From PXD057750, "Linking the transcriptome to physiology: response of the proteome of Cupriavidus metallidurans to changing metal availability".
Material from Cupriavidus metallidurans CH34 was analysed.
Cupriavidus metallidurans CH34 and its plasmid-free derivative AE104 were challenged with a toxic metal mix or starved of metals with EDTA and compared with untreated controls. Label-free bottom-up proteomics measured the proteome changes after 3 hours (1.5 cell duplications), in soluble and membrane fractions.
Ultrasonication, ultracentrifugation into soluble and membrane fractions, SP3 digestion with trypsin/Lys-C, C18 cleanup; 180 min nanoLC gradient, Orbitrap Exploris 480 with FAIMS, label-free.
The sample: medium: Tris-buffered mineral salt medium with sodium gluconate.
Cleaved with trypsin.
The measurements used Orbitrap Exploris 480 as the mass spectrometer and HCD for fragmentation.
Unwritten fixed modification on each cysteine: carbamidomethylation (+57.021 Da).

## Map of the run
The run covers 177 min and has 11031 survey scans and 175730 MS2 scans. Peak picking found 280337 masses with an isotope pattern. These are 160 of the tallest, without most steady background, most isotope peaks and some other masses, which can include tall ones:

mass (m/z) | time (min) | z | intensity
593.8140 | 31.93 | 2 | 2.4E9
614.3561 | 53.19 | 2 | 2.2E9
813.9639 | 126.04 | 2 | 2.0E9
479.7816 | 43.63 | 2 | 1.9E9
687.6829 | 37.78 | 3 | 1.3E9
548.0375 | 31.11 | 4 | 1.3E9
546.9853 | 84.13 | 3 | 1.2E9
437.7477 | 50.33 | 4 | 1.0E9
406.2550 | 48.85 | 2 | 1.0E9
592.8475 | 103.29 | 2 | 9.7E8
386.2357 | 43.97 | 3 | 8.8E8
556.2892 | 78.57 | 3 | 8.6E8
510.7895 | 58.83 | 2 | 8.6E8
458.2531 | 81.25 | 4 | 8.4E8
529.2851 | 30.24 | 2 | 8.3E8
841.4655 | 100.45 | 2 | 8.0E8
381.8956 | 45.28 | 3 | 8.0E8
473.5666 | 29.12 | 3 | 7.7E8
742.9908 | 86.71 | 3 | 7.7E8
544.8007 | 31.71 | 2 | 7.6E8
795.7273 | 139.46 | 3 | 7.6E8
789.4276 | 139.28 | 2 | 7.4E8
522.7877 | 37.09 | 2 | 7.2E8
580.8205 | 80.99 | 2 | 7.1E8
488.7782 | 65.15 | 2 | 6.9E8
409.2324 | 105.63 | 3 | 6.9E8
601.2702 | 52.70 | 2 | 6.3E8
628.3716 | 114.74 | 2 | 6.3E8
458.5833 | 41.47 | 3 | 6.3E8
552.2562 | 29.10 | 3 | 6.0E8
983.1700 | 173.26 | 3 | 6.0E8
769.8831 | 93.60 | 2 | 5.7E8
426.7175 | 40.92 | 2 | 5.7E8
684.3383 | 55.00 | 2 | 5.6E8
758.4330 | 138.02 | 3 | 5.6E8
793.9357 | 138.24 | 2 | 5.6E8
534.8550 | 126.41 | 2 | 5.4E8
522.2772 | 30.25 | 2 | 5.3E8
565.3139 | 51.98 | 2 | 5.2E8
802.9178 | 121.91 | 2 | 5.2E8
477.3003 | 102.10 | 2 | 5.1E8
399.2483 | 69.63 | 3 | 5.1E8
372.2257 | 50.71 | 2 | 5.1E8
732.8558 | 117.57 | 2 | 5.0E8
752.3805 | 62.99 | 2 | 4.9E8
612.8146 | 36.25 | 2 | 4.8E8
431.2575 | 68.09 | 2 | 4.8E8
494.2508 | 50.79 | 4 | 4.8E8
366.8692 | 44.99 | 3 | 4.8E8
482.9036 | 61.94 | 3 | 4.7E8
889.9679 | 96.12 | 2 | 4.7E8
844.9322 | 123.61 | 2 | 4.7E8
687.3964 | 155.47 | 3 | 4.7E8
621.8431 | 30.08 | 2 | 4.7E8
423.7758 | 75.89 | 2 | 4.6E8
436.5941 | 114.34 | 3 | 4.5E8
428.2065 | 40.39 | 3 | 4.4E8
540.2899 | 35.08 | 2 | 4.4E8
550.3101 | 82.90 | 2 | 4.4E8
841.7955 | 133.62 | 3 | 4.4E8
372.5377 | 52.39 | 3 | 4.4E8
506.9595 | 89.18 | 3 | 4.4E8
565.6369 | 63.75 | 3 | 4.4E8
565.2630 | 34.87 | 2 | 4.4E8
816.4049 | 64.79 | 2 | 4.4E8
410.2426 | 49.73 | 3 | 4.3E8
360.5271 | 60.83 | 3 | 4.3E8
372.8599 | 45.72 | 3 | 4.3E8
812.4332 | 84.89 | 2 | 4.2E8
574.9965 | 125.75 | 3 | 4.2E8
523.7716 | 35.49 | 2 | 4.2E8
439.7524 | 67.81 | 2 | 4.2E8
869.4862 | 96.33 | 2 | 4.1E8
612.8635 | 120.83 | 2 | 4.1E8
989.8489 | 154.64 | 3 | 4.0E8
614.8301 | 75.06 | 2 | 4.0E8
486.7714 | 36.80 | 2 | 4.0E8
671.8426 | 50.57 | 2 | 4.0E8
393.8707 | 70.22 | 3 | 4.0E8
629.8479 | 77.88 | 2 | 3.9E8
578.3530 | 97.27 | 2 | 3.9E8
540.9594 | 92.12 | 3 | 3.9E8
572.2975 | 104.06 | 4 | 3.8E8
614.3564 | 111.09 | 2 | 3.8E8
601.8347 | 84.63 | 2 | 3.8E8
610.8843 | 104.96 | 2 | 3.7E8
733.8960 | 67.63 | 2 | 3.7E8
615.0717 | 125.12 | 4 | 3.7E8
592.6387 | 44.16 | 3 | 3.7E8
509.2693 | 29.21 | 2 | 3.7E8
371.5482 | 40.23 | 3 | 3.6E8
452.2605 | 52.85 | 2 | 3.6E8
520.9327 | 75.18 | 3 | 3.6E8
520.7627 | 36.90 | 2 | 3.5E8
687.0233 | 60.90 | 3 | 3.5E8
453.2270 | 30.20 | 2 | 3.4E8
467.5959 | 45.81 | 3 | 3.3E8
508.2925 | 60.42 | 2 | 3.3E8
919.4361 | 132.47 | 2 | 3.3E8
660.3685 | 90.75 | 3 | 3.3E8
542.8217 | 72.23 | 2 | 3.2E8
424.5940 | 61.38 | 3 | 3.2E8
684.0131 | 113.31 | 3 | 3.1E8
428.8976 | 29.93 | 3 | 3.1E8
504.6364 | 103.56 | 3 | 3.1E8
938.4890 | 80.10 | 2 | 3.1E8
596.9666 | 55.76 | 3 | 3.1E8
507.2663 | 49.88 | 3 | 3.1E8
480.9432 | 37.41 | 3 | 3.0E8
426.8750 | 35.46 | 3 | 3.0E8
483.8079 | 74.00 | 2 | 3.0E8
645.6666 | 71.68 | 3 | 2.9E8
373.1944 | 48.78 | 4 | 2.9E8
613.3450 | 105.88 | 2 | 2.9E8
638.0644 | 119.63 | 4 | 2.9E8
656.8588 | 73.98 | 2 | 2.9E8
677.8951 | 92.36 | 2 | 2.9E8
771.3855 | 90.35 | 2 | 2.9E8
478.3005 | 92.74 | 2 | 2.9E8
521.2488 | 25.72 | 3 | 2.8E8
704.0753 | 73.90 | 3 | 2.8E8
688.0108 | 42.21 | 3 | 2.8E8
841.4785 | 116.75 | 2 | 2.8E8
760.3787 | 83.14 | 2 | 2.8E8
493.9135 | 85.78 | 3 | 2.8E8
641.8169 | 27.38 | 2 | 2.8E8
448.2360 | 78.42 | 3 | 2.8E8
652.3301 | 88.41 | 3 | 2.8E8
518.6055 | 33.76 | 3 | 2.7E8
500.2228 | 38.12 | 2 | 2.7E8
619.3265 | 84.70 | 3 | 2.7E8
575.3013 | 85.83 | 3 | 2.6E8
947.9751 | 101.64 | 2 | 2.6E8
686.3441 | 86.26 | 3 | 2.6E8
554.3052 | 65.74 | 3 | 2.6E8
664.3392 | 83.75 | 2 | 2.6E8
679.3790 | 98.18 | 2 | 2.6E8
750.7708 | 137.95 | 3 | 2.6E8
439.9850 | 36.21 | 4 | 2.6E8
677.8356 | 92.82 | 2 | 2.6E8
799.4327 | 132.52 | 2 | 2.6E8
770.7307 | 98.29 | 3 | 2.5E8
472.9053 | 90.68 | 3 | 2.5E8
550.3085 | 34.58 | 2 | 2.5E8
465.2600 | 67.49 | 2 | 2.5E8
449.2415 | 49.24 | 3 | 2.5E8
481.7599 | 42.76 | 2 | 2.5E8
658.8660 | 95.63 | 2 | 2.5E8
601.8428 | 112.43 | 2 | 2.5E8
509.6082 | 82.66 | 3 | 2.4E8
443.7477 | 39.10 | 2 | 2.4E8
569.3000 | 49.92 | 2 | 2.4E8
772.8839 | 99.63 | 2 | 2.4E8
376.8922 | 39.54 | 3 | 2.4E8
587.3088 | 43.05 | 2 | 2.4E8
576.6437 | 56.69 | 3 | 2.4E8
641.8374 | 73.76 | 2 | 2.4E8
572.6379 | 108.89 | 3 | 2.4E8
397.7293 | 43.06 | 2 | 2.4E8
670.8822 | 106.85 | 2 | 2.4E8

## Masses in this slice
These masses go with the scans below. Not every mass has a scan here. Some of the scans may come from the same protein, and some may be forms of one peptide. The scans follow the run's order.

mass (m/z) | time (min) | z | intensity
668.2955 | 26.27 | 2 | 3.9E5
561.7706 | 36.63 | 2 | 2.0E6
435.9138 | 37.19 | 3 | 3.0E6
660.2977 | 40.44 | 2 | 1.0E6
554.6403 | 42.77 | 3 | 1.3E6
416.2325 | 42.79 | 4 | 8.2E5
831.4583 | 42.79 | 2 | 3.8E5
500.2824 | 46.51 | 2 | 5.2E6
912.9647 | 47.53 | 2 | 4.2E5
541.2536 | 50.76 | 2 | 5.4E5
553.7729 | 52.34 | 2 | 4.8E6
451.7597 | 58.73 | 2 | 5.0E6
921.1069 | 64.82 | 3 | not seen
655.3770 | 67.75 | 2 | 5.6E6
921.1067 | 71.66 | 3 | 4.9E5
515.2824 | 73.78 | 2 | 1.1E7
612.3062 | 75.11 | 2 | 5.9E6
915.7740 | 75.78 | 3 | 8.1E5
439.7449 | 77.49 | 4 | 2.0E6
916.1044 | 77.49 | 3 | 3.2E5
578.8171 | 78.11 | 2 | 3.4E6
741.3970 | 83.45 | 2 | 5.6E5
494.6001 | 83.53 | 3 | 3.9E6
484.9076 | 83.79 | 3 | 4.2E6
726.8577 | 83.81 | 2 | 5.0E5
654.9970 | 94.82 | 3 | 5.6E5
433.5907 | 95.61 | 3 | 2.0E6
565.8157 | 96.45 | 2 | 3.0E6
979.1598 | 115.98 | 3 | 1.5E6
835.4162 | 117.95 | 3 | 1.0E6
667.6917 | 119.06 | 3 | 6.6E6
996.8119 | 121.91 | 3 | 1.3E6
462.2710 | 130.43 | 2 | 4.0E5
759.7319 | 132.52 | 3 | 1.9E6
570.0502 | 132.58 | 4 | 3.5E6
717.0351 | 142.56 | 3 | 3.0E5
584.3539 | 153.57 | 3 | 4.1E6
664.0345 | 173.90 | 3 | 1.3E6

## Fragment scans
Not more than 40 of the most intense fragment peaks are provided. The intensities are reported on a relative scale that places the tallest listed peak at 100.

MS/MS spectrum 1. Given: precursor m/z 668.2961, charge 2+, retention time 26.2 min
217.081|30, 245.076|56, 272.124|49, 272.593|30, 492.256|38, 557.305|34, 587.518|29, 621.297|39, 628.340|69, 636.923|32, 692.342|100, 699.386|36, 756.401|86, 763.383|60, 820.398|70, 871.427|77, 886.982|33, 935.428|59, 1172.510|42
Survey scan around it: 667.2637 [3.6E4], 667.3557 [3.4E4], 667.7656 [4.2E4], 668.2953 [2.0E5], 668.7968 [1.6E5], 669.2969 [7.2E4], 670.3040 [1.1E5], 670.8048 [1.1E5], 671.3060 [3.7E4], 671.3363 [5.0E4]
Fragment ions: 217.081: int(DE-CO), 245.076: int(DE), 272.124: b3+, 492.256: y4+, 557.305: y5-CH4SO+, 621.297: y5+, 628.340: y6-CH4SO+, 692.342: y6+, 756.401: y8-CH4SO+, 763.383: y7+, 820.398: y8+, 871.427: y9-CH4SO+, 935.428: y9+, 1172.510: y12-CH4SO+
Proposed peptide: VGDEDGAAEAM[Oxidation]VR (99%)

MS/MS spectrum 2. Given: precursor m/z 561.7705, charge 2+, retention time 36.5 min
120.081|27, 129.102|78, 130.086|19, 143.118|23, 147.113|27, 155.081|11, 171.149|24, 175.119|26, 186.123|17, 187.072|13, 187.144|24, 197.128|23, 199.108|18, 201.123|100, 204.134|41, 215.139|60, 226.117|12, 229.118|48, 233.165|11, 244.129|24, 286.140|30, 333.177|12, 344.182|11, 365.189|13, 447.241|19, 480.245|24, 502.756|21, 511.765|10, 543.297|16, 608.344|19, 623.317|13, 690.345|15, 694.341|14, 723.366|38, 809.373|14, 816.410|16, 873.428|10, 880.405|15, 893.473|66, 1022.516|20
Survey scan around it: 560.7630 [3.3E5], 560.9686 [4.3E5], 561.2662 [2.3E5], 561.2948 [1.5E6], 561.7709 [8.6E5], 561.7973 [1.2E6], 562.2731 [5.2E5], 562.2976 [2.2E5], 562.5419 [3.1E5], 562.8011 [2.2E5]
Fragment ions: 129.102: y1-H2O+, 130.086: y1-NH3+, 147.113: y1+, 215.139: a2+, 694.341: y6+, 809.373: y7+, 816.410: y8-CH4SO+, 880.405: y8+
Proposed peptide: ELADASM[Oxidation]ELK (99%)

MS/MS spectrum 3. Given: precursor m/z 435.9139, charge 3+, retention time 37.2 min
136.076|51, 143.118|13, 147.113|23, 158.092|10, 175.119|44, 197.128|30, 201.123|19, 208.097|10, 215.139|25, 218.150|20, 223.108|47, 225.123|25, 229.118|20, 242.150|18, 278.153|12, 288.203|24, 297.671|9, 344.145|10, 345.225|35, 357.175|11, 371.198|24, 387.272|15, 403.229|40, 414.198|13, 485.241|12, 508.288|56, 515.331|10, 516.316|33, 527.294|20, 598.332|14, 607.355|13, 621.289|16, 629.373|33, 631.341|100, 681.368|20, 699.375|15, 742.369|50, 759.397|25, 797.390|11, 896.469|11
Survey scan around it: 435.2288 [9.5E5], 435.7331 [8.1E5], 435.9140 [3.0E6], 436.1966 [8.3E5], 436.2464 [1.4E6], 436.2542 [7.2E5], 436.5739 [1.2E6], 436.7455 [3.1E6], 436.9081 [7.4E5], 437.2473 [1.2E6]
Fragment ions: 136.076: Imm-Y, 158.092: y1-NH3+, 175.119: y1+, 288.203: y2+, 345.225: y3+, 508.288: y4+, 527.294: b4+, 598.332: b5+, 607.355: y5+, 681.368: b6-H2O+, 699.375: b6+
Proposed peptide: IRQEATVYGIR (99%)

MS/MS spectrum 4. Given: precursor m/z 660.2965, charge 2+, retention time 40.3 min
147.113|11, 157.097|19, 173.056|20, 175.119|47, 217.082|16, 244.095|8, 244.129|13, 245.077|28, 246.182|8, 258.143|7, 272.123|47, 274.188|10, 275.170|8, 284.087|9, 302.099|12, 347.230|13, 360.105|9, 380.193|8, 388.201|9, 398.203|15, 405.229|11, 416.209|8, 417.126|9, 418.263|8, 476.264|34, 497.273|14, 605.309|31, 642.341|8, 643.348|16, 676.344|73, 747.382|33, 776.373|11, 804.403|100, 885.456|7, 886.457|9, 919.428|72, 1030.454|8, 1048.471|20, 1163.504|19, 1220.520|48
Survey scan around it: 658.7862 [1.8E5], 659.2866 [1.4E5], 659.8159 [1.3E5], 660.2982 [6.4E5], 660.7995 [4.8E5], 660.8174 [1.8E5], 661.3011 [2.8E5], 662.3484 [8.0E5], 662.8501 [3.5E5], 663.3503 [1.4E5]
Against scan 1, the neutral mass is about 16.00 Da lighter. Recurring here: scan 1's b3+. Shifted by that mass: that scan's y4+ to 476.264, y5+ to 605.309, y6+ to 676.344, y7+ to 747.382, y8+ to 804.403.
Fragment ions: 157.097: b2+, 173.056: int(GD), 175.119: y1+, 217.082: int(DE-CO), 244.095: int(DGA), 244.129: a3+, 245.077: int(DE), 272.123: b3+, 274.188: y2+, 284.087: int(GDE-H2O), 302.099: int(GDE), 360.105: int(DED), 388.201: y3-NH3+, 405.229: y3+, 417.126: int(GDED), 476.264: y4+, 605.309: y5+, 676.344: y6+, 747.382: y7+, 804.403: y8+, 919.428: y9+, 1030.454: y10-H2O+, 1048.471: y10+, 1163.504: y11+, 1220.520: y12+
Proposed peptide: VGDEDGAAEAMVR (99%)

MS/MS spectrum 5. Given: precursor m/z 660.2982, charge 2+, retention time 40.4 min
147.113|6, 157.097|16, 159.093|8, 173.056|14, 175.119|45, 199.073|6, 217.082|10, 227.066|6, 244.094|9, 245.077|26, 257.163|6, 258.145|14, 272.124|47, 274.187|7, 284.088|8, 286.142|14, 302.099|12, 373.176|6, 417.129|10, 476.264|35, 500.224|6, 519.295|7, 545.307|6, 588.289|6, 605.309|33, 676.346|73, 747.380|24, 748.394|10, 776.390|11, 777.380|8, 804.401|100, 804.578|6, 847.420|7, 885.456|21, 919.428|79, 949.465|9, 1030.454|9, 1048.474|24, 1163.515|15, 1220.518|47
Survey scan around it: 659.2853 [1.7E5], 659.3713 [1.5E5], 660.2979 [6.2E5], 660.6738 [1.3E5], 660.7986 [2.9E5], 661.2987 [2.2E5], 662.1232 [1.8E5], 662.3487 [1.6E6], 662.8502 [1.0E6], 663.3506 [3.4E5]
Same precursor as scan 4 and at about the same time. Shared peaks include that scan's y4+, y5+, y6+, y7+, y8+, y9+, y10+ and y12+.
Fragment ions: 157.097: b2+, 173.056: int(GD), 175.119: y1+, 217.082: int(DE-CO), 227.066: int(DE-H2O), 244.094: int(DGA), 245.077: int(DE), 257.163: y2-NH3+, 272.124: b3+, 274.187: y2+, 284.088: int(GDE-H2O), 302.099: int(GDE), 476.264: y4+, 605.309: y5+, 676.346: y6+, 747.380: y7+, 804.401: y8+, 919.428: y9+, 1030.454: y10-H2O+, 1048.474: y10+, 1220.518: y12+
Proposed peptide: VGDEDGAAEAMVR (99%)

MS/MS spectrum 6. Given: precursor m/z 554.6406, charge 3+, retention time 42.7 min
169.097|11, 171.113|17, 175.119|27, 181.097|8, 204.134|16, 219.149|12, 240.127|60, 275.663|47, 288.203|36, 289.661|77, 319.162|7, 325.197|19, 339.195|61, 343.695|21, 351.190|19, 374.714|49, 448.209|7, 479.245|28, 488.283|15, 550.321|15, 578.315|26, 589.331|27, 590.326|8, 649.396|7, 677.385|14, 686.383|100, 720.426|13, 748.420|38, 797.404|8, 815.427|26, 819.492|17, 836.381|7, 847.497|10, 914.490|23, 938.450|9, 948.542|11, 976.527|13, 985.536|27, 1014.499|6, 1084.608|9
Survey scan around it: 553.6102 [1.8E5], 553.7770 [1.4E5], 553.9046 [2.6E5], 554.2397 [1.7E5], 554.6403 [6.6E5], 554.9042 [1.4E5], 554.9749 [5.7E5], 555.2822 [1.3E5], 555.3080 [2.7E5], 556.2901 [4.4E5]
Fragment ions: 171.113: int(VA), 175.119: y1+, 240.127: b4++, 288.203: y2+, 289.661: b5++, 339.195: b6++, 343.695: y6++, 351.190: b3+, 374.714: b7++, 479.245: b4+, 488.283: y4+, 550.321: a5+, 578.315: b5+, 589.331: y5+, 677.385: b6+, 686.383: y6+, 720.426: a7+, 748.420: b7+, 815.427: y7+, 819.492: a8+, 847.497: b8+, 914.490: y8+, 948.542: a9+, 976.527: b9+, 985.536: y9+, 1084.608: y10+
Proposed peptide: RGHQVVAVEPTAELR (99%)

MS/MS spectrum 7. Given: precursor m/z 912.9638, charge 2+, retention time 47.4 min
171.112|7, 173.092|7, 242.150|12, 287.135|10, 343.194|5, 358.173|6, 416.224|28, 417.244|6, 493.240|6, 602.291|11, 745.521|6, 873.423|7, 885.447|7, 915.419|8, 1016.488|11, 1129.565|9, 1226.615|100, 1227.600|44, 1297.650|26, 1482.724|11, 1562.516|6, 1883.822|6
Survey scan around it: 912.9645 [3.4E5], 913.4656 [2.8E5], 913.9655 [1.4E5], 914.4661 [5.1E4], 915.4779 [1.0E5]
Fragment ions: 171.112: b2+, 173.092: int(AT), 242.150: b3+, 287.135: int(TGQ), 343.194: b4+, 358.173: int(ATGQ), 416.224: y4+, 602.291: y6+, 915.419: y9+, 1016.488: y10+, 1129.565: y11+, 1226.615: y12+, 1297.650: y13+, 1482.724: y15+
Proposed peptide: GLATGQAPLTNAQGEPSGR (99%)

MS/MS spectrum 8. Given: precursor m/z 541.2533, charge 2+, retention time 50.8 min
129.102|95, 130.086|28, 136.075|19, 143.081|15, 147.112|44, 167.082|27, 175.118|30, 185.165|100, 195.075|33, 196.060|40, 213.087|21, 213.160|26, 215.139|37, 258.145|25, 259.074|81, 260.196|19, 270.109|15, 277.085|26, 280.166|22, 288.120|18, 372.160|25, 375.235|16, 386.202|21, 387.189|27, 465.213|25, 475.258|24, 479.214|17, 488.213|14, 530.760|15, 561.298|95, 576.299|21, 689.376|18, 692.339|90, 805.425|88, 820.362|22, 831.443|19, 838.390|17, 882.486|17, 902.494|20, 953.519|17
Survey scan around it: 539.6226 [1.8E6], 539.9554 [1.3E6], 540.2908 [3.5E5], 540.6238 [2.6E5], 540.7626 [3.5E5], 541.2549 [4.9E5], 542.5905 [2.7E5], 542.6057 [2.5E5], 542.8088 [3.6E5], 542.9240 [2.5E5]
Fragment ions: 175.118: y1+, 213.087: b2-CH4SO+, 259.074: b2-H2O+, 277.085: b2+, 372.160: b3-H2O+, 375.235: y3+, 387.189: int(GELS), 561.298: y5+, 692.339: y6+, 805.425: y7+, 820.362: b7+
Proposed peptide: EM[Oxidation]LMGELSR (99%)

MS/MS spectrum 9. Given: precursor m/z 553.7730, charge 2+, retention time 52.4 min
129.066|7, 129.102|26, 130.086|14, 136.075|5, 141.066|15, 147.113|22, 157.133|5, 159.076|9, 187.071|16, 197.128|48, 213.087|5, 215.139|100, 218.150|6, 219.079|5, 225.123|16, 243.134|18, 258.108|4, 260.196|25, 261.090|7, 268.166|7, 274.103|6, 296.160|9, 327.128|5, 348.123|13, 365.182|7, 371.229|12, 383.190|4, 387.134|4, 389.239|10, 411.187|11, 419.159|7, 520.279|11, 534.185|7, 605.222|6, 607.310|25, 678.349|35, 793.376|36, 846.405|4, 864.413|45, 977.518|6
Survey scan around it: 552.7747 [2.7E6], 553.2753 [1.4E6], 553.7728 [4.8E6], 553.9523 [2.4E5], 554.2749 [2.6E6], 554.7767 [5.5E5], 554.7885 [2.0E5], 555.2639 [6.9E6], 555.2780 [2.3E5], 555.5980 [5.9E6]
Relative to scan 2, this peptide measures about 15.99 Da lighter. Shared peaks include that scan's y1+. Shifted by that mass: scan 2's y6+ to 678.349, y7+ to 793.376, y8+ to 864.413.
Fragment ions: 129.102: y1-H2O+, 130.086: y1-NH3+, 141.066: int(AS-H2O), 147.113: y1+, 159.076: int(AS), 187.071: int(AD), 215.139: a2+, 219.079: int(SM), 225.123: b2-H2O+, 243.134: b2+, 258.108: int(ADA), 260.196: y2+, 261.090: int(ME), 274.103: int(DAS), 296.160: b3-H2O+, 348.123: int(SME), 371.229: y3-H2O+, 389.239: y3+, 411.187: b4-H2O+, 419.159: int(ASME), 520.279: y4+, 607.310: y5+, 678.349: y6+, 793.376: y7+, 846.405: y8-H2O+, 864.413: y8+
Proposed peptide: ELADASMELK (99%)

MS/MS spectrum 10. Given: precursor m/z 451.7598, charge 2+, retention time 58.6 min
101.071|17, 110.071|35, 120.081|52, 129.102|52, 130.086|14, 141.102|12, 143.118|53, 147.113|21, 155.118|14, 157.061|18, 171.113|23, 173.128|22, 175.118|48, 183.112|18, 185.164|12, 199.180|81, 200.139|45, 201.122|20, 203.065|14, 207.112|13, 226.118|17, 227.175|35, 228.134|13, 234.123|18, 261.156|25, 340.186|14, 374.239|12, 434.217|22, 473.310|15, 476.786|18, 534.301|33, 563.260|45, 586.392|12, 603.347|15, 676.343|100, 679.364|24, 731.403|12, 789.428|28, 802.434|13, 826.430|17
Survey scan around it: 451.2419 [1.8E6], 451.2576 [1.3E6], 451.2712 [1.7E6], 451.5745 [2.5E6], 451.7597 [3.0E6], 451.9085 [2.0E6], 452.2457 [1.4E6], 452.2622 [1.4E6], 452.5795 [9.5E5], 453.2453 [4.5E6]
Fragment ions: 101.071: Imm-Q, 175.118: y1+, 199.180: a2+, 227.175: b2+, 434.217: y3+, 563.260: y4+, 676.343: y5+, 789.428: y6+
Proposed peptide: LLIEQMR (90%)

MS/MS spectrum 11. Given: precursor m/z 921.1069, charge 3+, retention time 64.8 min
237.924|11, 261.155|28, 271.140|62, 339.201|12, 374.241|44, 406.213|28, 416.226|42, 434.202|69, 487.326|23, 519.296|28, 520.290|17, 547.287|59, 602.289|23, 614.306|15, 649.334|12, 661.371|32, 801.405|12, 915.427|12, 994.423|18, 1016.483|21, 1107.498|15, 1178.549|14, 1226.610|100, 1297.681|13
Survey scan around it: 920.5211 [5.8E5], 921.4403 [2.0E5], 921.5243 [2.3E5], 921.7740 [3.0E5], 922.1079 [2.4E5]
Against scan 7, this peptide measures about 936.39 Da heavier. The peaks in common include scan 7's y4+, y6+, y9+, y10+ and y12+. Moved by the same mass: scan 7's b2+ to 1107.498 (b10+ here), b3+ to 1178.549 (b11+ here).
Fragment ions: 416.226: y4+, 602.289: y6+, 649.334: y13++, 915.427: y9+, 994.423: b9+, 1016.483: y10+, 1107.498: b10+, 1178.549: b11+, 1226.610: y12+
Proposed peptide: MIHSM[Oxidation]TGYGLATGQAPLTNAQGEPSGR (50%); alternatively M[Oxidation]IHSMTGYGLATGQAPLTNAQGEPSGR (40%)
The site of the modification is ambiguous.

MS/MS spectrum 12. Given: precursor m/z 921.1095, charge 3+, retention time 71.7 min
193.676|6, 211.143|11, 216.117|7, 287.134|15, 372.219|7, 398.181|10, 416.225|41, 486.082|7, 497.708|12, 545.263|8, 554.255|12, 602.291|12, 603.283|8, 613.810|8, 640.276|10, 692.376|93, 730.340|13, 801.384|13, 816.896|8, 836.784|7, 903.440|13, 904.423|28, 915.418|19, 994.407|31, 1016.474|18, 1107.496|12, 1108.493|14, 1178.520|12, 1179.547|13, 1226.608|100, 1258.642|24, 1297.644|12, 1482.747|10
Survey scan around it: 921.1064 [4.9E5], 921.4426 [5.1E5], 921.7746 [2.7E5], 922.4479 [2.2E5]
Relative to scan 7, the neutral mass is about 936.39 Da heavier. The peaks in common include scan 7's y4+, y6+, y9+, y10+, y12+, y13+ and y15+. Moved by the same mass: that scan's b2+ to 1107.496 (b10+ here), b3+ to 1178.520 (b11+ here).
Fragment ions: 211.143: int(PL), 287.134: int(TGQ), 398.181: b3+, 416.225: y4+, 497.708: b9++, 545.263: y5+, 554.255: b10++, 602.291: y6+, 613.810: y12++, 730.340: y7+, 801.384: y8+, 915.418: y9+, 994.407: b9+, 1016.474: y10+, 1107.496: b10+, 1108.493: b10+ iso1, 1178.520: b11+, 1226.608: y12+, 1297.644: y13+, 1482.747: y15+
Proposed peptide: M[Oxidation]IHSMTGYGLATGQAPLTNAQGEPSGR (80%); alternatively MIHSM[Oxidation]TGYGLATGQAPLTNAQGEPSGR (20%)
The site of the modification is ambiguous.

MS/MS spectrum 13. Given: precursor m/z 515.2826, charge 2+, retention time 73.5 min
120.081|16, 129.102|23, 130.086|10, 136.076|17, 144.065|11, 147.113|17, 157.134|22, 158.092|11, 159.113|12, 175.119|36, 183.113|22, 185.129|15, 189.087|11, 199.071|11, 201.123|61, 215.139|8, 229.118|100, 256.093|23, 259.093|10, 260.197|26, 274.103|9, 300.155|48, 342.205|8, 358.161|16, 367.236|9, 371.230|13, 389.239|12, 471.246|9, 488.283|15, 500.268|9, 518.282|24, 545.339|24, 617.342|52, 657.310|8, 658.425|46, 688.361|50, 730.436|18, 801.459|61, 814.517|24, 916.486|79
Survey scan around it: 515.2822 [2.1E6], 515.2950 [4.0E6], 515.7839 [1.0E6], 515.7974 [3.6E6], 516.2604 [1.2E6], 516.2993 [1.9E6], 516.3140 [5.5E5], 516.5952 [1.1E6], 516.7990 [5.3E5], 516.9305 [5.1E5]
Fragment ions: 157.134: int(IA-CO), 158.092: y1-NH3+, 175.119: y1+, 185.129: int(IA), 201.123: a2+, 229.118: b2+, 259.093: int(EE), 300.155: y5-H2O++, 342.205: b3+, 488.283: y4+, 688.361: y6+, 801.459: y7+, 916.486: y8+
Proposed peptide: IDIAEELAR (99%)

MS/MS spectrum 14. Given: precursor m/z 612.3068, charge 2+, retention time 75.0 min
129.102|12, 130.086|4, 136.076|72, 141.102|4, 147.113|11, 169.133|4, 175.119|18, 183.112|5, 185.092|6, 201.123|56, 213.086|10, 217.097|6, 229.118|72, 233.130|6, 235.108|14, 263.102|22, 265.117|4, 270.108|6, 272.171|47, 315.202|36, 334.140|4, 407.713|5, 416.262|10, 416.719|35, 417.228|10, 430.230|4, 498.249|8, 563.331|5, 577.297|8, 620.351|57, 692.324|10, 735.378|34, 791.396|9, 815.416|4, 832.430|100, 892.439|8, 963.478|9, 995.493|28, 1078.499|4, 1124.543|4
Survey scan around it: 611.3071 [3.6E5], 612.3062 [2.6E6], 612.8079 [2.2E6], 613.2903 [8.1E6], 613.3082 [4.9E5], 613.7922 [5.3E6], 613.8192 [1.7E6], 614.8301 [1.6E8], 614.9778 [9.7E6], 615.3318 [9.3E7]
Fragment ions: no ion series assigned
Proposed peptide: no peptide assigned
A peptide near this m/z would explain some peaks: FDATVDFDPAK, charge 2, m/z 613.29; its peaks: 147.113: y1+, 263.102: b2+, 315.202: y3+, 334.140: b3+, 430.230: y4+, 577.297: y5+, 692.324: y6+, 791.396: y7+, 892.439: y8+, 963.478: y9+, 1078.499: y10+

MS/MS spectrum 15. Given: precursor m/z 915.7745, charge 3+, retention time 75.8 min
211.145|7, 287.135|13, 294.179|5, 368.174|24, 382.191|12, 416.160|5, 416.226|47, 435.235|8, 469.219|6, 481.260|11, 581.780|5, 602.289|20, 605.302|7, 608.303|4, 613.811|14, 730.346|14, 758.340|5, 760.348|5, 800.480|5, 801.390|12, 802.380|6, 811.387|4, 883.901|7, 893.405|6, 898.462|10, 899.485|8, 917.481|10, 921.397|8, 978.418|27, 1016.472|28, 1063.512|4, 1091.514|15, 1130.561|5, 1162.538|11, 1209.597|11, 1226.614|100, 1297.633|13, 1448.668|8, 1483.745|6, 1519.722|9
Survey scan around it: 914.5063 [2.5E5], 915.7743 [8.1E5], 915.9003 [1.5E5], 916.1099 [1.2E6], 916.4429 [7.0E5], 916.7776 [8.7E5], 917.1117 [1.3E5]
Compared with scan 7, the neutral mass is about 920.39 Da heavier. Shared peaks include that scan's y4+, y6+, y10+, y12+ and y13+. Moved by the same mass: scan 7's b2+ to 1091.514 (b10+ here), b3+ to 1162.538 (b11+ here).
Fragment ions: 211.145: int(PL), 287.135: int(TGQ), 382.191: b3+, 416.226: y4+, 469.219: b4+, 581.780: b11++, 602.289: y6+, 605.302: y12-NH3++, 613.811: y12++, 730.346: y7+, 758.340: b7+, 760.348: b15++, 801.390: y8+, 893.405: a8+, 921.397: b8+, 978.418: b9+, 1016.472: y10+, 1063.512: b21-H2O++, 1091.514: b10+, 1162.538: b11+, 1209.597: y12-NH3+, 1226.614: y12+, 1297.633: y13+, 1448.668: b14+, 1519.722: b15+
Proposed peptide: MIHSMTGYGLATGQAPLTNAQGEPSGR (99%)

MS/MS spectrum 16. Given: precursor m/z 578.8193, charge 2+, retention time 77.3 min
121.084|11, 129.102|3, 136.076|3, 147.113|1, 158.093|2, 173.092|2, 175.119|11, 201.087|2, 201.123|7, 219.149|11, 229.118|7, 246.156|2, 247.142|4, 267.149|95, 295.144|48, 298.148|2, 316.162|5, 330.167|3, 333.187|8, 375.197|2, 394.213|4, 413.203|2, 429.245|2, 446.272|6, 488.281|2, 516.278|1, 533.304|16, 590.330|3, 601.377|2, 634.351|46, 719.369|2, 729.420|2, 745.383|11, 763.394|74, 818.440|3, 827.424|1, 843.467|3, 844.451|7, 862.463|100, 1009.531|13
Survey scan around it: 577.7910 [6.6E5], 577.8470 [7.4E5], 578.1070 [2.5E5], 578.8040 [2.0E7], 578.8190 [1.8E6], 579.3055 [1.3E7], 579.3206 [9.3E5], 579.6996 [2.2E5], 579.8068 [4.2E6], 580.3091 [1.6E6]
Fragment ions: 158.093: y1-NH3+, 173.092: a2+, 175.119: y1+, 201.087: b2+, 246.156: y2+, 375.197: y3+, 488.281: y4+, 601.377: y5+, 729.420: y6+, 843.467: y7+
Proposed peptide: EALNQLLEAR (90%)
Probably co-isolated: FFVETSLGTR, charge 2, m/z 578.80; its peaks: 295.144: b2+, 333.187: y3+, 394.213: b3+, 446.272: y4+, 533.304: y5+, 634.351: y6+, 763.394: y7+, 862.463: y8+, 1009.531: y9+

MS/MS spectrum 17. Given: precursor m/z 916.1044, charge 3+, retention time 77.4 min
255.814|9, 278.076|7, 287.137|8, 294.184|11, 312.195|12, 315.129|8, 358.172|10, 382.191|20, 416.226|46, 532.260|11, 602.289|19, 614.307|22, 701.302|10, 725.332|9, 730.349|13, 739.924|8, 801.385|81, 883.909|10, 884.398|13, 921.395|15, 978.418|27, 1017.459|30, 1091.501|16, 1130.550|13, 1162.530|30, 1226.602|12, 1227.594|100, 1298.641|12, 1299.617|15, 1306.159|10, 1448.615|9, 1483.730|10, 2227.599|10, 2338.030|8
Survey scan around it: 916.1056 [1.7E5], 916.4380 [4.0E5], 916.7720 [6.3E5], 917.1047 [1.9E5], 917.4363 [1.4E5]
Relative to scan 15, the neutral mass is about 0.99 Da heavier. Recurring here: scan 15's b8+, b9+, b10+, b11+, y4+, y6+, y7+ and y8+. Shifted by that mass, divided by the ion's charge: scan 15's y10+ to 1017.459, y12+ to 1227.594, y12++ to 614.307, y13+ to 1298.641.
Fragment ions: 287.137: int(TGQ), 294.184: int(PLT-H2O), 312.195: int(PLT), 315.129: int(N[Deamidated]AQ), 358.172: int(ATGQ), 382.191: b3+, 416.226: y4+, 602.289: y6+, 614.307: y12++, 730.349: y7+, 801.385: y8+, 921.395: b8+, 978.418: b9+, 1017.459: y10+, 1091.501: b10+, 1130.550: y11+, 1162.530: b11+, 1227.594: y12+, 1298.641: y13+, 1299.617: y26-NH3++
Proposed peptide: MIHSMTGYGLATGQAPLTN[Deamidated]AQGEPSGR (98%)

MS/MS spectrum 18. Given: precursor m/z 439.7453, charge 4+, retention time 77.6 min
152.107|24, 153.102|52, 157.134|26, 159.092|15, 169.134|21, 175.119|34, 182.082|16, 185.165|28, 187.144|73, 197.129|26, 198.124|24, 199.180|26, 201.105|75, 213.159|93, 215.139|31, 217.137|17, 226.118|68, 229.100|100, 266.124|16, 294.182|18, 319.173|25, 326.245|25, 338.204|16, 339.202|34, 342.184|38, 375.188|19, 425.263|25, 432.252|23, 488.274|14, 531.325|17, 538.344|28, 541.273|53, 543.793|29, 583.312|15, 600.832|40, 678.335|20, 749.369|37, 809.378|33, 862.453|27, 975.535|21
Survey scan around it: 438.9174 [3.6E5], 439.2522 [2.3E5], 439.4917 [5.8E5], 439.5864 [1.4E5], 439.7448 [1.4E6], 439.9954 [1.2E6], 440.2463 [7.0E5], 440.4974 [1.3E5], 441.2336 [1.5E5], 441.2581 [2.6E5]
Fragment ions: 187.144: a2+, 197.129: b2-H2O+, 215.139: b2+, 294.182: b3-H2O+, 339.202: int(IPQ), 342.184: int(PMI), 375.188: y6++, 488.274: y8++, 541.273: y4+, 543.793: y9-NH3++, 600.832: y10++, 678.335: y5+, 749.369: y6+, 862.453: y7+, 975.535: y8+
Proposed peptide: LTPMIPQLIAHHQEK (99%)

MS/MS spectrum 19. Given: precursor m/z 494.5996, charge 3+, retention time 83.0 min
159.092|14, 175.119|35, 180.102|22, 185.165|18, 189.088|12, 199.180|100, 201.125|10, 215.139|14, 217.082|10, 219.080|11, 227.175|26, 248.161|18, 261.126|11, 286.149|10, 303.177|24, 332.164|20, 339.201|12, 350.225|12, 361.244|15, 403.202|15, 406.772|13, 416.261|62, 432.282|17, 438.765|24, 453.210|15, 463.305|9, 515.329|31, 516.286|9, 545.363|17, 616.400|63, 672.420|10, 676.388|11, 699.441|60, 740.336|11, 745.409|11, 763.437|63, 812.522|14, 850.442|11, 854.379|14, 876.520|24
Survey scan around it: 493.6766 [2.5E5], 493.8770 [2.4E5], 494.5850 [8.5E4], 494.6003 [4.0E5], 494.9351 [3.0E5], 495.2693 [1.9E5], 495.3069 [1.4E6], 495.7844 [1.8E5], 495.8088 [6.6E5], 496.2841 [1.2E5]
Fragment ions: 159.092: Imm-W, 175.119: y1+, 189.088: a2+, 217.082: b2+, 286.149: y2-NH3+, 303.177: y2+, 416.261: y3+, 453.210: b4+, 515.329: y4+, 740.336: b6+, 854.379: b7+
Proposed peptide: TDVHWTNLVLQR (99%)
Probably co-isolated: ILM[Oxidation]ALALTK, charge 2, m/z 495.31; its peaks: 227.175: b2+, 248.161: y2+, 361.244: y3+, 432.282: y4+, 545.363: y5+, 616.400: y6+, 763.437: y7+, 876.520: y8+

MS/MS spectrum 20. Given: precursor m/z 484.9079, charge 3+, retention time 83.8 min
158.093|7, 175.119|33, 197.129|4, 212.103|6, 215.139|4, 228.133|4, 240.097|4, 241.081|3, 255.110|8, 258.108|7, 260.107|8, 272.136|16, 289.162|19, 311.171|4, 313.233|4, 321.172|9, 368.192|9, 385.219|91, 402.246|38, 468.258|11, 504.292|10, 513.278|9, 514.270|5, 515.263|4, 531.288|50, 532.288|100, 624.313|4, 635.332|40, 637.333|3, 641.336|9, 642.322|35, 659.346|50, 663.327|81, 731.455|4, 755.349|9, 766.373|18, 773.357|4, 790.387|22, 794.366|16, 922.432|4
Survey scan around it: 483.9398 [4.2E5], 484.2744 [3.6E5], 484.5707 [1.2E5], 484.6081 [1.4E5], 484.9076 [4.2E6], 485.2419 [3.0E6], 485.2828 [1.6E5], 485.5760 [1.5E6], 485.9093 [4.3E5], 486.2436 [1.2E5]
Fragment ions: 158.093: y1-NH3+, 175.119: y1+, 228.133: int(LN), 240.097: int(QE-H2O), 258.108: int(QE), 260.107: int(MQ), 272.136: y2-NH3+, 289.162: y2+, 321.172: y5-H2O++, 368.192: b3-NH3+, 385.219: b3+, 402.246: y3+, 504.292: a4+, 513.278: y4-H2O+, 515.263: b4-NH3+, 531.288: y4+, 532.288: b4+, 635.332: a5+, 641.336: y5-H2O+, 642.322: y5-NH3+, 659.346: y5+, 663.327: b5+, 766.373: a6+, 773.357: y6-NH3+, 790.387: y6+, 794.366: b6+, 922.432: b7+
Proposed peptide: RLDFMMQELNR (99%)

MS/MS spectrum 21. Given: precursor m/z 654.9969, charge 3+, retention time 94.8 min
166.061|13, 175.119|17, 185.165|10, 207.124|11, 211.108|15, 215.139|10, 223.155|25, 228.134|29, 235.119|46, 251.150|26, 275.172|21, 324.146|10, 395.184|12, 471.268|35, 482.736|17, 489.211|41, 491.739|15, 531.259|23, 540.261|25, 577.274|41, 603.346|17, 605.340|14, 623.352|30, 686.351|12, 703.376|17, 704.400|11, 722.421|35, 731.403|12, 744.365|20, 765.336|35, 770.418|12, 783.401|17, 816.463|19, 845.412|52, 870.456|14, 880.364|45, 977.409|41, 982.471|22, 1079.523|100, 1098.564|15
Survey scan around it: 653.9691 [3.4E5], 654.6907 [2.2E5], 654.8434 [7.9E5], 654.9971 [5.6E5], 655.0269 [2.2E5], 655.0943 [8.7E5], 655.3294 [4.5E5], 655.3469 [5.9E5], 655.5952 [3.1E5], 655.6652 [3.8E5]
Fragment ions: 175.119: y1+, 489.211: y9++, 577.274: y5+, 686.351: b6-NH3+, 703.376: b6+, 765.336: y7+, 816.463: b7+, 880.364: y8+, 977.409: y9+
Proposed peptide: LKEAFNLVAPN[Deamidated]GMPSMSR (90%)

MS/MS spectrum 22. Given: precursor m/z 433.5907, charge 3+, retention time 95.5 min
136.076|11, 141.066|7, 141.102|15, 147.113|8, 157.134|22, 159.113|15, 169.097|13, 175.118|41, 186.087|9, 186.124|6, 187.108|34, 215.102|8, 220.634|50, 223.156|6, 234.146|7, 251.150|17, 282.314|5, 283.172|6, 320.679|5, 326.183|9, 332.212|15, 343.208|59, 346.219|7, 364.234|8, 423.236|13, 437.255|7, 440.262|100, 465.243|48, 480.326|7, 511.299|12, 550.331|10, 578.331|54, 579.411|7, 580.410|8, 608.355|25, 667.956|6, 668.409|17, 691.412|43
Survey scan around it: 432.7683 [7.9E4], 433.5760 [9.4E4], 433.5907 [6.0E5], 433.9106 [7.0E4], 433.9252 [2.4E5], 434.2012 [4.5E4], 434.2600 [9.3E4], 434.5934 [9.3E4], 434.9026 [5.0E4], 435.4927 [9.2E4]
Fragment ions: 141.102: int(PA-CO), 169.097: int(PA), 175.118: y1+, 187.108: a2+, 215.102: b2+, 220.634: y4++, 223.156: int(LH-CO), 251.150: int(LH), 326.183: y3-NH3+, 343.208: y3+, 364.234: int(LHL), 423.236: y4-NH3+, 440.262: y4+, 465.243: b4+, 511.299: y5+, 550.331: a5+, 578.331: b5+, 608.355: y6+, 691.412: b6+
Proposed peptide: DVLHLLPAPPAR (99%)

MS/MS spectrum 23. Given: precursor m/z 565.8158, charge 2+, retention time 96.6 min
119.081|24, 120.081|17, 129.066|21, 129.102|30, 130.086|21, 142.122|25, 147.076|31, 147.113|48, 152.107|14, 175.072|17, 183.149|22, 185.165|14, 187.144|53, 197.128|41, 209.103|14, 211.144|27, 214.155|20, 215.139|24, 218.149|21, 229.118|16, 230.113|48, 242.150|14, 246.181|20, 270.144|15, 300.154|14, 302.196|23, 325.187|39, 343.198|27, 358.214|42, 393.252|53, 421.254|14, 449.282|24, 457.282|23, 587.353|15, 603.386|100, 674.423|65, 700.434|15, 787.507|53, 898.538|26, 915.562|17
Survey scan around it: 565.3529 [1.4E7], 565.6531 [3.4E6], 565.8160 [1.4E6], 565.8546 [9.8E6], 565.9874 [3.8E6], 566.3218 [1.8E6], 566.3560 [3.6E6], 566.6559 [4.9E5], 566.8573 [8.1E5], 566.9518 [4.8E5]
Fragment ions: 229.118: b2+, 300.154: b3+, 587.353: y5+, 700.434: y6+
Proposed peptide: IDAMLAIVER (90%)
Probably co-isolated: LTQLAPIFVK, charge 2, m/z 565.35; its peaks: 147.113: y1+, 215.139: b2+, 246.181: y2+, 343.198: b3+, 393.252: y3+, 603.386: y5+, 674.423: y6+, 787.507: y7+, 915.562: y8+

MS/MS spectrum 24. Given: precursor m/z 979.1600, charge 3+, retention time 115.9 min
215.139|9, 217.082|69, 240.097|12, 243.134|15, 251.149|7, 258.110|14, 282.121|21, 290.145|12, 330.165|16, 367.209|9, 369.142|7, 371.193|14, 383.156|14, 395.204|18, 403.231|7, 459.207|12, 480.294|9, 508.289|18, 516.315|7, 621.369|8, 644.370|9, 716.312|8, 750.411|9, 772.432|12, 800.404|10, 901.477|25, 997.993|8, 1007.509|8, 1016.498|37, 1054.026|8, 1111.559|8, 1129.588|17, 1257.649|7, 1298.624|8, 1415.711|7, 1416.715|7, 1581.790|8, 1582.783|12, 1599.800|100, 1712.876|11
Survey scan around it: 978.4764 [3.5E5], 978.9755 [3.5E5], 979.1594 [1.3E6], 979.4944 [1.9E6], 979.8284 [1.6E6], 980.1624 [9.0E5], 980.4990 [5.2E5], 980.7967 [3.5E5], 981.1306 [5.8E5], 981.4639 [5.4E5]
Fragment ions: 215.139: int(EI-CO), 217.082: b2+, 240.097: int(EQ-H2O), 243.134: int(EI), 251.149: int(HL), 258.110: int(EQ), 282.121: int(SGH), 290.145: y2+, 330.165: b3+, 371.193: int(IEQ), 395.204: int(LSGH), 403.231: y3+, 459.207: b4+, 516.315: y4+, 644.370: y5+, 716.312: b6+, 772.432: y6+, 800.404: y14++, 901.477: y7+, 1016.498: y8+, 1054.026: y19++, 1111.559: y9-H2O+, 1129.588: y9+, 1257.649: y10+, 1415.711: y12+, 1416.715: b13-NH3+, 1581.790: y14-H2O+, 1582.783: y14-NH3+, 1599.800: y14+, 1712.876: y15+
Proposed peptide: SEIEQEILSGHLPSGTQIDEQQLIDR (99%)

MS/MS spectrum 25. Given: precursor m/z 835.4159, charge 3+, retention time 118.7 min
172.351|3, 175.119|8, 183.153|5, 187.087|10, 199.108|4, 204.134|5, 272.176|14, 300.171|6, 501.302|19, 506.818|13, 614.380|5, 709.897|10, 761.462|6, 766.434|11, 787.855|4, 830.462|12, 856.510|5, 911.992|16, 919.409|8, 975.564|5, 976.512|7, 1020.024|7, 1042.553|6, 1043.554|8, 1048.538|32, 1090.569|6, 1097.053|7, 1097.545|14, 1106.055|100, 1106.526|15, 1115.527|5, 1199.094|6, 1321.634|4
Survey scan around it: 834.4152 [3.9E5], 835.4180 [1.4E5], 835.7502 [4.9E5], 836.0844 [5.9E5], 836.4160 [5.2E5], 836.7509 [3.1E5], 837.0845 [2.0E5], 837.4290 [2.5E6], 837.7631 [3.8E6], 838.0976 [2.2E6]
Fragment ions: no ion series assigned
Proposed peptide: no confident match

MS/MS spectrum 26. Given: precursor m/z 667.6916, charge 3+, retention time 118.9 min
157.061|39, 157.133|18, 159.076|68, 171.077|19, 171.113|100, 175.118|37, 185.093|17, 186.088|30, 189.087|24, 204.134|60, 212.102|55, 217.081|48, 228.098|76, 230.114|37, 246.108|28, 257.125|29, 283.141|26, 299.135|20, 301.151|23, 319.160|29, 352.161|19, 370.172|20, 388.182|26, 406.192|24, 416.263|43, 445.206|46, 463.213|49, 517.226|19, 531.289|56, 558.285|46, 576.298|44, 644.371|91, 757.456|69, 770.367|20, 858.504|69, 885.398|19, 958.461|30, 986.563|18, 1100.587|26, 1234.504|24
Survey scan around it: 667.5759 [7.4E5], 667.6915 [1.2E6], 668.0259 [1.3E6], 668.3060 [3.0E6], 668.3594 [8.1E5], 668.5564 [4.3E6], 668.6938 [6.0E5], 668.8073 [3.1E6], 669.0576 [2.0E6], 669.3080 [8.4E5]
Fragment ions: 175.118: y1+, 186.088: int(GGA), 189.087: a2+, 212.102: int(GAT-H2O), 217.081: b2+, 230.114: int(GAT), 416.263: y3+, 531.289: y4+, 644.371: y5+, 757.456: y6+, 770.367: b9-H2O+, 858.504: y7+, 986.563: y8+
Proposed peptide: TDTGGATLALNQTLLDQIR (99%)

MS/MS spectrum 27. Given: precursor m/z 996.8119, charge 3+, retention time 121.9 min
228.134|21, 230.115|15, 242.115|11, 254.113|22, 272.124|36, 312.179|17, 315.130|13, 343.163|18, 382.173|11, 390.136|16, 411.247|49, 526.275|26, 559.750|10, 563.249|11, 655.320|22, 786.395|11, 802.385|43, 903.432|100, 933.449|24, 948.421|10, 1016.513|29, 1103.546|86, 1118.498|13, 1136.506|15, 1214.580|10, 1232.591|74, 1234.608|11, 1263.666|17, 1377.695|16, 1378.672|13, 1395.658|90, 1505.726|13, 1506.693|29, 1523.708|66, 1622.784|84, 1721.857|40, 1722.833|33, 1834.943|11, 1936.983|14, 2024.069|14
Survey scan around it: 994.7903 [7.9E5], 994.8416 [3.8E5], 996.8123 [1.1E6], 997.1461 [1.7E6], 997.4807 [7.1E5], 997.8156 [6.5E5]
Fragment ions: 228.134: int(VQ), 230.115: int(TAG), 272.124: b3-H2O+, 312.179: y2+, 315.130: int(GEQ), 343.163: b4-H2O+, 411.247: y3+, 526.275: y4+, 563.249: b6-H2O+, 655.320: y5+, 802.385: y6+, 903.432: y7+, 1016.513: y8+, 1103.546: y9+, 1214.580: y10-H2O+, 1232.591: y10+, 1395.658: y11+, 1506.693: y12-NH3+, 1523.708: y12+, 1622.784: y13+, 1721.857: y14+, 1834.943: y15+
Proposed peptide: TSTAGYGEQASTLVVQYESITFEDVHR (99%)

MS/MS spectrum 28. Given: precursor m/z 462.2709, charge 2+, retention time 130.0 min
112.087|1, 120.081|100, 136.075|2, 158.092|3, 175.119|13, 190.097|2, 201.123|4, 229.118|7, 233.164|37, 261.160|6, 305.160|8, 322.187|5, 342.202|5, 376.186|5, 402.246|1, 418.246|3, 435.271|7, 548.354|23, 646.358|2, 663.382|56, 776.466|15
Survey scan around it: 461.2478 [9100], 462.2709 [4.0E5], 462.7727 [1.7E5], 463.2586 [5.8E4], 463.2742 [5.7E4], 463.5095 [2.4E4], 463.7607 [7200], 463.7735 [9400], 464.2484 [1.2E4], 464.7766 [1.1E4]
Fragment ions: 112.087: Imm-R-NH3, 120.081: Imm-F, 158.092: y1-NH3+, 175.119: y1+, 201.123: int(LD-CO), 229.118: int(LD), 233.164: a2+, 261.160: b2+, 305.160: y2-NH3+, 322.187: y2+, 342.202: int(LDL), 376.186: b3+, 418.246: y3-NH3+, 435.271: y3+, 548.354: y4+, 646.358: y5-NH3+, 663.382: y5+, 776.466: y6+
Proposed peptide: FLDLLFR (99%)

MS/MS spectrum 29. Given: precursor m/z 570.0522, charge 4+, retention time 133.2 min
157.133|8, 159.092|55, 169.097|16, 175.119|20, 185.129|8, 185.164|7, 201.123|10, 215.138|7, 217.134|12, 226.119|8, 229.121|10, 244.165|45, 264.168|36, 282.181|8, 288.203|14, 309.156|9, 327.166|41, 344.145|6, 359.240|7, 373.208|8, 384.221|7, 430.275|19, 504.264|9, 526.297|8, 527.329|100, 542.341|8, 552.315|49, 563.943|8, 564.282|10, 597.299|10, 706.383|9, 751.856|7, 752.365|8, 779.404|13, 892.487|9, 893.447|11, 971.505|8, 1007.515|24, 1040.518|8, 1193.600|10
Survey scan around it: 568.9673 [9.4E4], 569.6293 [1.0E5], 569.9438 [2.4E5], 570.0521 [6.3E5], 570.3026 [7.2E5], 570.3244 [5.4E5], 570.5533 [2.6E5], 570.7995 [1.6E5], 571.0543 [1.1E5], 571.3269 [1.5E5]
Fragment ions: 157.133: int(AL-CO), 159.092: Imm-W, 169.097: int(PA), 175.119: y1+, 185.129: int(AL), 215.138: int(TL), 217.134: b4-NH3++, 264.168: y5++, 282.181: int(LPA), 344.145: int(DID), 359.240: y3+, 430.275: y4+, 504.264: b9++, 527.329: y5+, 597.299: b10++, 779.404: b7+, 892.487: b8+, 971.505: y9+, 1007.515: b9+, 1193.600: b10+
Proposed peptide: KLHADVDIDWLDDTLPALAR (90%)

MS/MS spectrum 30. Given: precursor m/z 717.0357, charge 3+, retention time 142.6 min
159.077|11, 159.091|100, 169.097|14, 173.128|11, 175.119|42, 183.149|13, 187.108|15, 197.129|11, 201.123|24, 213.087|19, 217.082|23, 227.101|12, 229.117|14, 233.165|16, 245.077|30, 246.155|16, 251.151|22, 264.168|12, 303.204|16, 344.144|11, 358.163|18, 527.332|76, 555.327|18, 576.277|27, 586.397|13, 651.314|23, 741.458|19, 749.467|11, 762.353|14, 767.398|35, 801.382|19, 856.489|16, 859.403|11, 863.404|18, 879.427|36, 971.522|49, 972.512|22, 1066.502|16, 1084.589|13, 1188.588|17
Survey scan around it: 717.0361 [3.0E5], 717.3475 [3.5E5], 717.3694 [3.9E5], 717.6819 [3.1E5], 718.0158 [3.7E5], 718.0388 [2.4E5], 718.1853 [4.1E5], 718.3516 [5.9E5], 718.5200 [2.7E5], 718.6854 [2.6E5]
Relative to scan 29, this peptide measures about 128.09 Da lighter. Shared peaks include scan 29's y1+, y5+, y5++ and y9+. Shifted by that mass: scan 29's b7+ to 651.314 (b6+ here), b9+ to 879.427 (b8+ here).
Fragment ions: 159.091: Imm-W, 169.097: int(PA), 175.119: y1+, 201.123: int(DI-CO), 217.082: int(DT), 229.117: int(DI), 246.155: y2+, 251.151: b2+, 264.168: y5++, 344.144: int(DID), 527.332: y5+, 651.314: b6+, 741.458: y7+, 856.489: y8+, 879.427: b8+, 971.522: y9+, 1084.589: y10+
Proposed peptide: LHADVDIDWLDDTLPALAR (99%)
Probably co-isolated: DELMVFINPEVTWASENR, charge 3, m/z 717.35; its peaks: 245.077: b2+, 358.163: b3+, 576.277: y5+, 762.353: y6+, 863.404: y7+

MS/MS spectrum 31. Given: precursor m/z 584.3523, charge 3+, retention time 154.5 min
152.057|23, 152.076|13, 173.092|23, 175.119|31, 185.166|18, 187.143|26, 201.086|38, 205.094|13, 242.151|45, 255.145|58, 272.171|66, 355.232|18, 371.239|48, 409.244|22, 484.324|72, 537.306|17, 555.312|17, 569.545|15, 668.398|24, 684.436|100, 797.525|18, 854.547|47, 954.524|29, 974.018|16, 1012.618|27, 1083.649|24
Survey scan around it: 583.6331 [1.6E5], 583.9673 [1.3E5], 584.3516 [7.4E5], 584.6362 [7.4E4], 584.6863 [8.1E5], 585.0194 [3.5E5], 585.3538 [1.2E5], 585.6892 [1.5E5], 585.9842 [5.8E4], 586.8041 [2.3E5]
Fragment ions: 173.092: a2+, 175.119: y1+, 201.086: b2+, 242.151: int(IQ), 255.145: y2-NH3+, 272.171: y2+, 355.232: int(LIQ), 371.239: y3+, 409.244: b4-H2O+, 484.324: y4+, 537.306: b5-H2O+, 555.312: b5+, 668.398: b6+, 684.436: y6+, 797.525: y7+, 854.547: y8+, 954.524: b10+, 1012.618: y10+, 1083.649: y11+
Proposed peptide: EALIQLASAGLVTLVPR (99%)

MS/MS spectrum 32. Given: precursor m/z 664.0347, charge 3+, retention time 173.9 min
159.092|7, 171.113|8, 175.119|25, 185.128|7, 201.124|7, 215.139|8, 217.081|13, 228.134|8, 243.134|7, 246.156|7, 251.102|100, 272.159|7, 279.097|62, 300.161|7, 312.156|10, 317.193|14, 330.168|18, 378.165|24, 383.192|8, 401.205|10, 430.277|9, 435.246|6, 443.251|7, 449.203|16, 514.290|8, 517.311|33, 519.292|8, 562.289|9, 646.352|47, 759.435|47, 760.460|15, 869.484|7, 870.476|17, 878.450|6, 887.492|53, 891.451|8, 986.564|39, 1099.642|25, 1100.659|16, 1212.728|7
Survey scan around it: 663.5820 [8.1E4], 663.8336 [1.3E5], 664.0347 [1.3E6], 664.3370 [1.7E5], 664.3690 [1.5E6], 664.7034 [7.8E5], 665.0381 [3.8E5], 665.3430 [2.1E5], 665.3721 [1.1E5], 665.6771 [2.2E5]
Fragment ions: 171.113: int(VA), 175.119: y1+, 185.128: int(AL), 201.124: int(LS), 215.139: int(EI-CO), 217.081: int(SE), 228.134: int(VQ), 243.134: int(EI), 246.156: y2+, 251.102: a2+, 272.159: int(ALS), 279.097: b2+, 312.156: int(LSE-H2O), 317.193: y3+, 330.168: int(LSE), 378.165: b3+, 401.205: int(ALSE), 430.277: y4+, 435.246: y8-H2O++, 443.251: int(LSEI), 449.203: b4+, 517.311: y5+, 562.289: b5+, 646.352: y6+, 759.435: y7+, 869.484: y8-H2O+, 887.492: y8+, 891.451: b8+, 986.564: y9+, 1099.642: y10+, 1212.728: y11+
Proposed peptide: DYVALSEILVQLESLAAR (99%)

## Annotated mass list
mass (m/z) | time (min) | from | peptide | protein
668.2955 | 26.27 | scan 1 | VGDEDGAAEAM[Oxidation]VR | Transcriptional regulator (GntR-family) (D3DY77)
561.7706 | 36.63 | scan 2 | ELADASM[Oxidation]ELK | Uncharacterized stress-induced protein (Q1LQ35)
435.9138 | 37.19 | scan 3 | IRQEATVYGIR | Uncharacterized stress-induced protein (Q1LQ35)
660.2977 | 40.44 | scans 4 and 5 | VGDEDGAAEAMVR | Transcriptional regulator (GntR-family) (D3DY77)
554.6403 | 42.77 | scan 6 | RGHQVVAVEPTAELR | Uncharacterized protein (Q1LMG7)
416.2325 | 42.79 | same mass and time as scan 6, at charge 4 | RGHQVVAVEPTAELR | Uncharacterized protein (Q1LMG7)
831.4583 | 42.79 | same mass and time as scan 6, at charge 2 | RGHQVVAVEPTAELR | Uncharacterized protein (Q1LMG7)
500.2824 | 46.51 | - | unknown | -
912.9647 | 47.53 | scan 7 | GLATGQAPLTNAQGEPSGR | Uncharacterized stress-induced protein (Q1LQ35)
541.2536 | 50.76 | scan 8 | EM[Oxidation]LMGELSR | Uncharacterized stress-induced protein (Q1LQ35)
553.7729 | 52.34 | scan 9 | ELADASMELK | Uncharacterized stress-induced protein (Q1LQ35)
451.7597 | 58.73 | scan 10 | LLIEQMR | Uncharacterized stress-induced protein (Q1LQ35)
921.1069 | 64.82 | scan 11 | MIHSM[Oxidation]TGYGLATGQAPLTNAQGEPSGR (site uncertain) | Uncharacterized stress-induced protein (Q1LQ35)
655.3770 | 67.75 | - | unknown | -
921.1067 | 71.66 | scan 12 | M[Oxidation]IHSMTGYGLATGQAPLTNAQGEPSGR (site uncertain) | Uncharacterized stress-induced protein (Q1LQ35)
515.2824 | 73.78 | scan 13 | IDIAEELAR | Uncharacterized stress-induced protein (Q1LQ35)
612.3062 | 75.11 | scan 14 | unknown | -
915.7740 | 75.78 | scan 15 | MIHSMTGYGLATGQAPLTNAQGEPSGR | Uncharacterized stress-induced protein (Q1LQ35)
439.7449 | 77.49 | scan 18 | LTPMIPQLIAHHQEK | Uncharacterized stress-induced protein (Q1LQ35)
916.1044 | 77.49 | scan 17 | MIHSMTGYGLATGQAPLTN[Deamidated]AQGEPSGR | Uncharacterized stress-induced protein (Q1LQ35)
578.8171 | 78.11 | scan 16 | EALNQLLEAR | Uncharacterized stress-induced protein (Q1LQ35)
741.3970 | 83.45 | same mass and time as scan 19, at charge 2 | TDVHWTNLVLQR | Uncharacterized protein (Q1LMG7)
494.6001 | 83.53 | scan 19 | TDVHWTNLVLQR | Uncharacterized protein (Q1LMG7)
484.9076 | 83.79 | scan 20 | RLDFMMQELNR | Uncharacterized stress-induced protein (Q1LQ35)
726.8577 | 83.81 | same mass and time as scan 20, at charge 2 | RLDFMMQELNR | Uncharacterized stress-induced protein (Q1LQ35)
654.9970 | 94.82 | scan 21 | LKEAFNLVAPN[Deamidated]GMPSMSR | Uncharacterized stress-induced protein (Q1LQ35)
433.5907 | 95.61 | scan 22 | DVLHLLPAPPAR | Uncharacterized protein (Q1LMG7)
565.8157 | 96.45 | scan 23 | IDAMLAIVER | Uncharacterized stress-induced protein (Q1LQ35)
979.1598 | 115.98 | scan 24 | SEIEQEILSGHLPSGTQIDEQQLIDR | Transcriptional regulator (GntR-family) (D3DY77)
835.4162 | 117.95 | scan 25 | unknown | -
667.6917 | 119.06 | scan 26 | TDTGGATLALNQTLLDQIR | Uncharacterized stress-induced protein (Q1LQ35)
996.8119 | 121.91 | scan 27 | TSTAGYGEQASTLVVQYESITFEDVHR | Uncharacterized protein (Q1LMG7)
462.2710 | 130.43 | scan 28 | FLDLLFR | Uncharacterized stress-induced protein (Q1LQ35)
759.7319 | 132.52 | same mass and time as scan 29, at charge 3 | KLHADVDIDWLDDTLPALAR | Uncharacterized protein (Q1LMG7)
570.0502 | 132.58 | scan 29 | KLHADVDIDWLDDTLPALAR | Uncharacterized protein (Q1LMG7)
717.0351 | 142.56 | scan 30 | LHADVDIDWLDDTLPALAR | Uncharacterized protein (Q1LMG7)
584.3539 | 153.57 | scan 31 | EALIQLASAGLVTLVPR | Transcriptional regulator (GntR-family) (D3DY77)
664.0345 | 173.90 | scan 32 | DYVALSEILVQLESLAAR | Transcriptional regulator (GntR-family) (D3DY77)

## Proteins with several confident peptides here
- Scans 1, 4, 5, 24, 31 and 32: 4 peptides of Transcriptional regulator (GntR-family) (Rmet_6647, D3DY77). These scans cover residues 14-39, 49-65, 77-94 and 186-198 of its 227 residues.
- Scans 2, 3, 7, 8, 9, 10, 11, 12, 13, 15, 16, 17, 18, 20, 21, 23, 26 and 28: 14 peptides of Uncharacterized stress-induced protein (Rmet_0855, Q1LQ35). These scans cover residues 1-27, 42-48, 62-70, 82-100, 148-157, 172-196, 201-218, 225-244, 265-275 and 288-304 of its 311 residues.
- Scans 6, 19, 22, 27, 29 and 30: 6 peptides of Uncharacterized protein (Rmet_1780, Q1LMG7). These scans cover residues 4-42, 60-74, 79-98 and 187-198 of its 198 residues.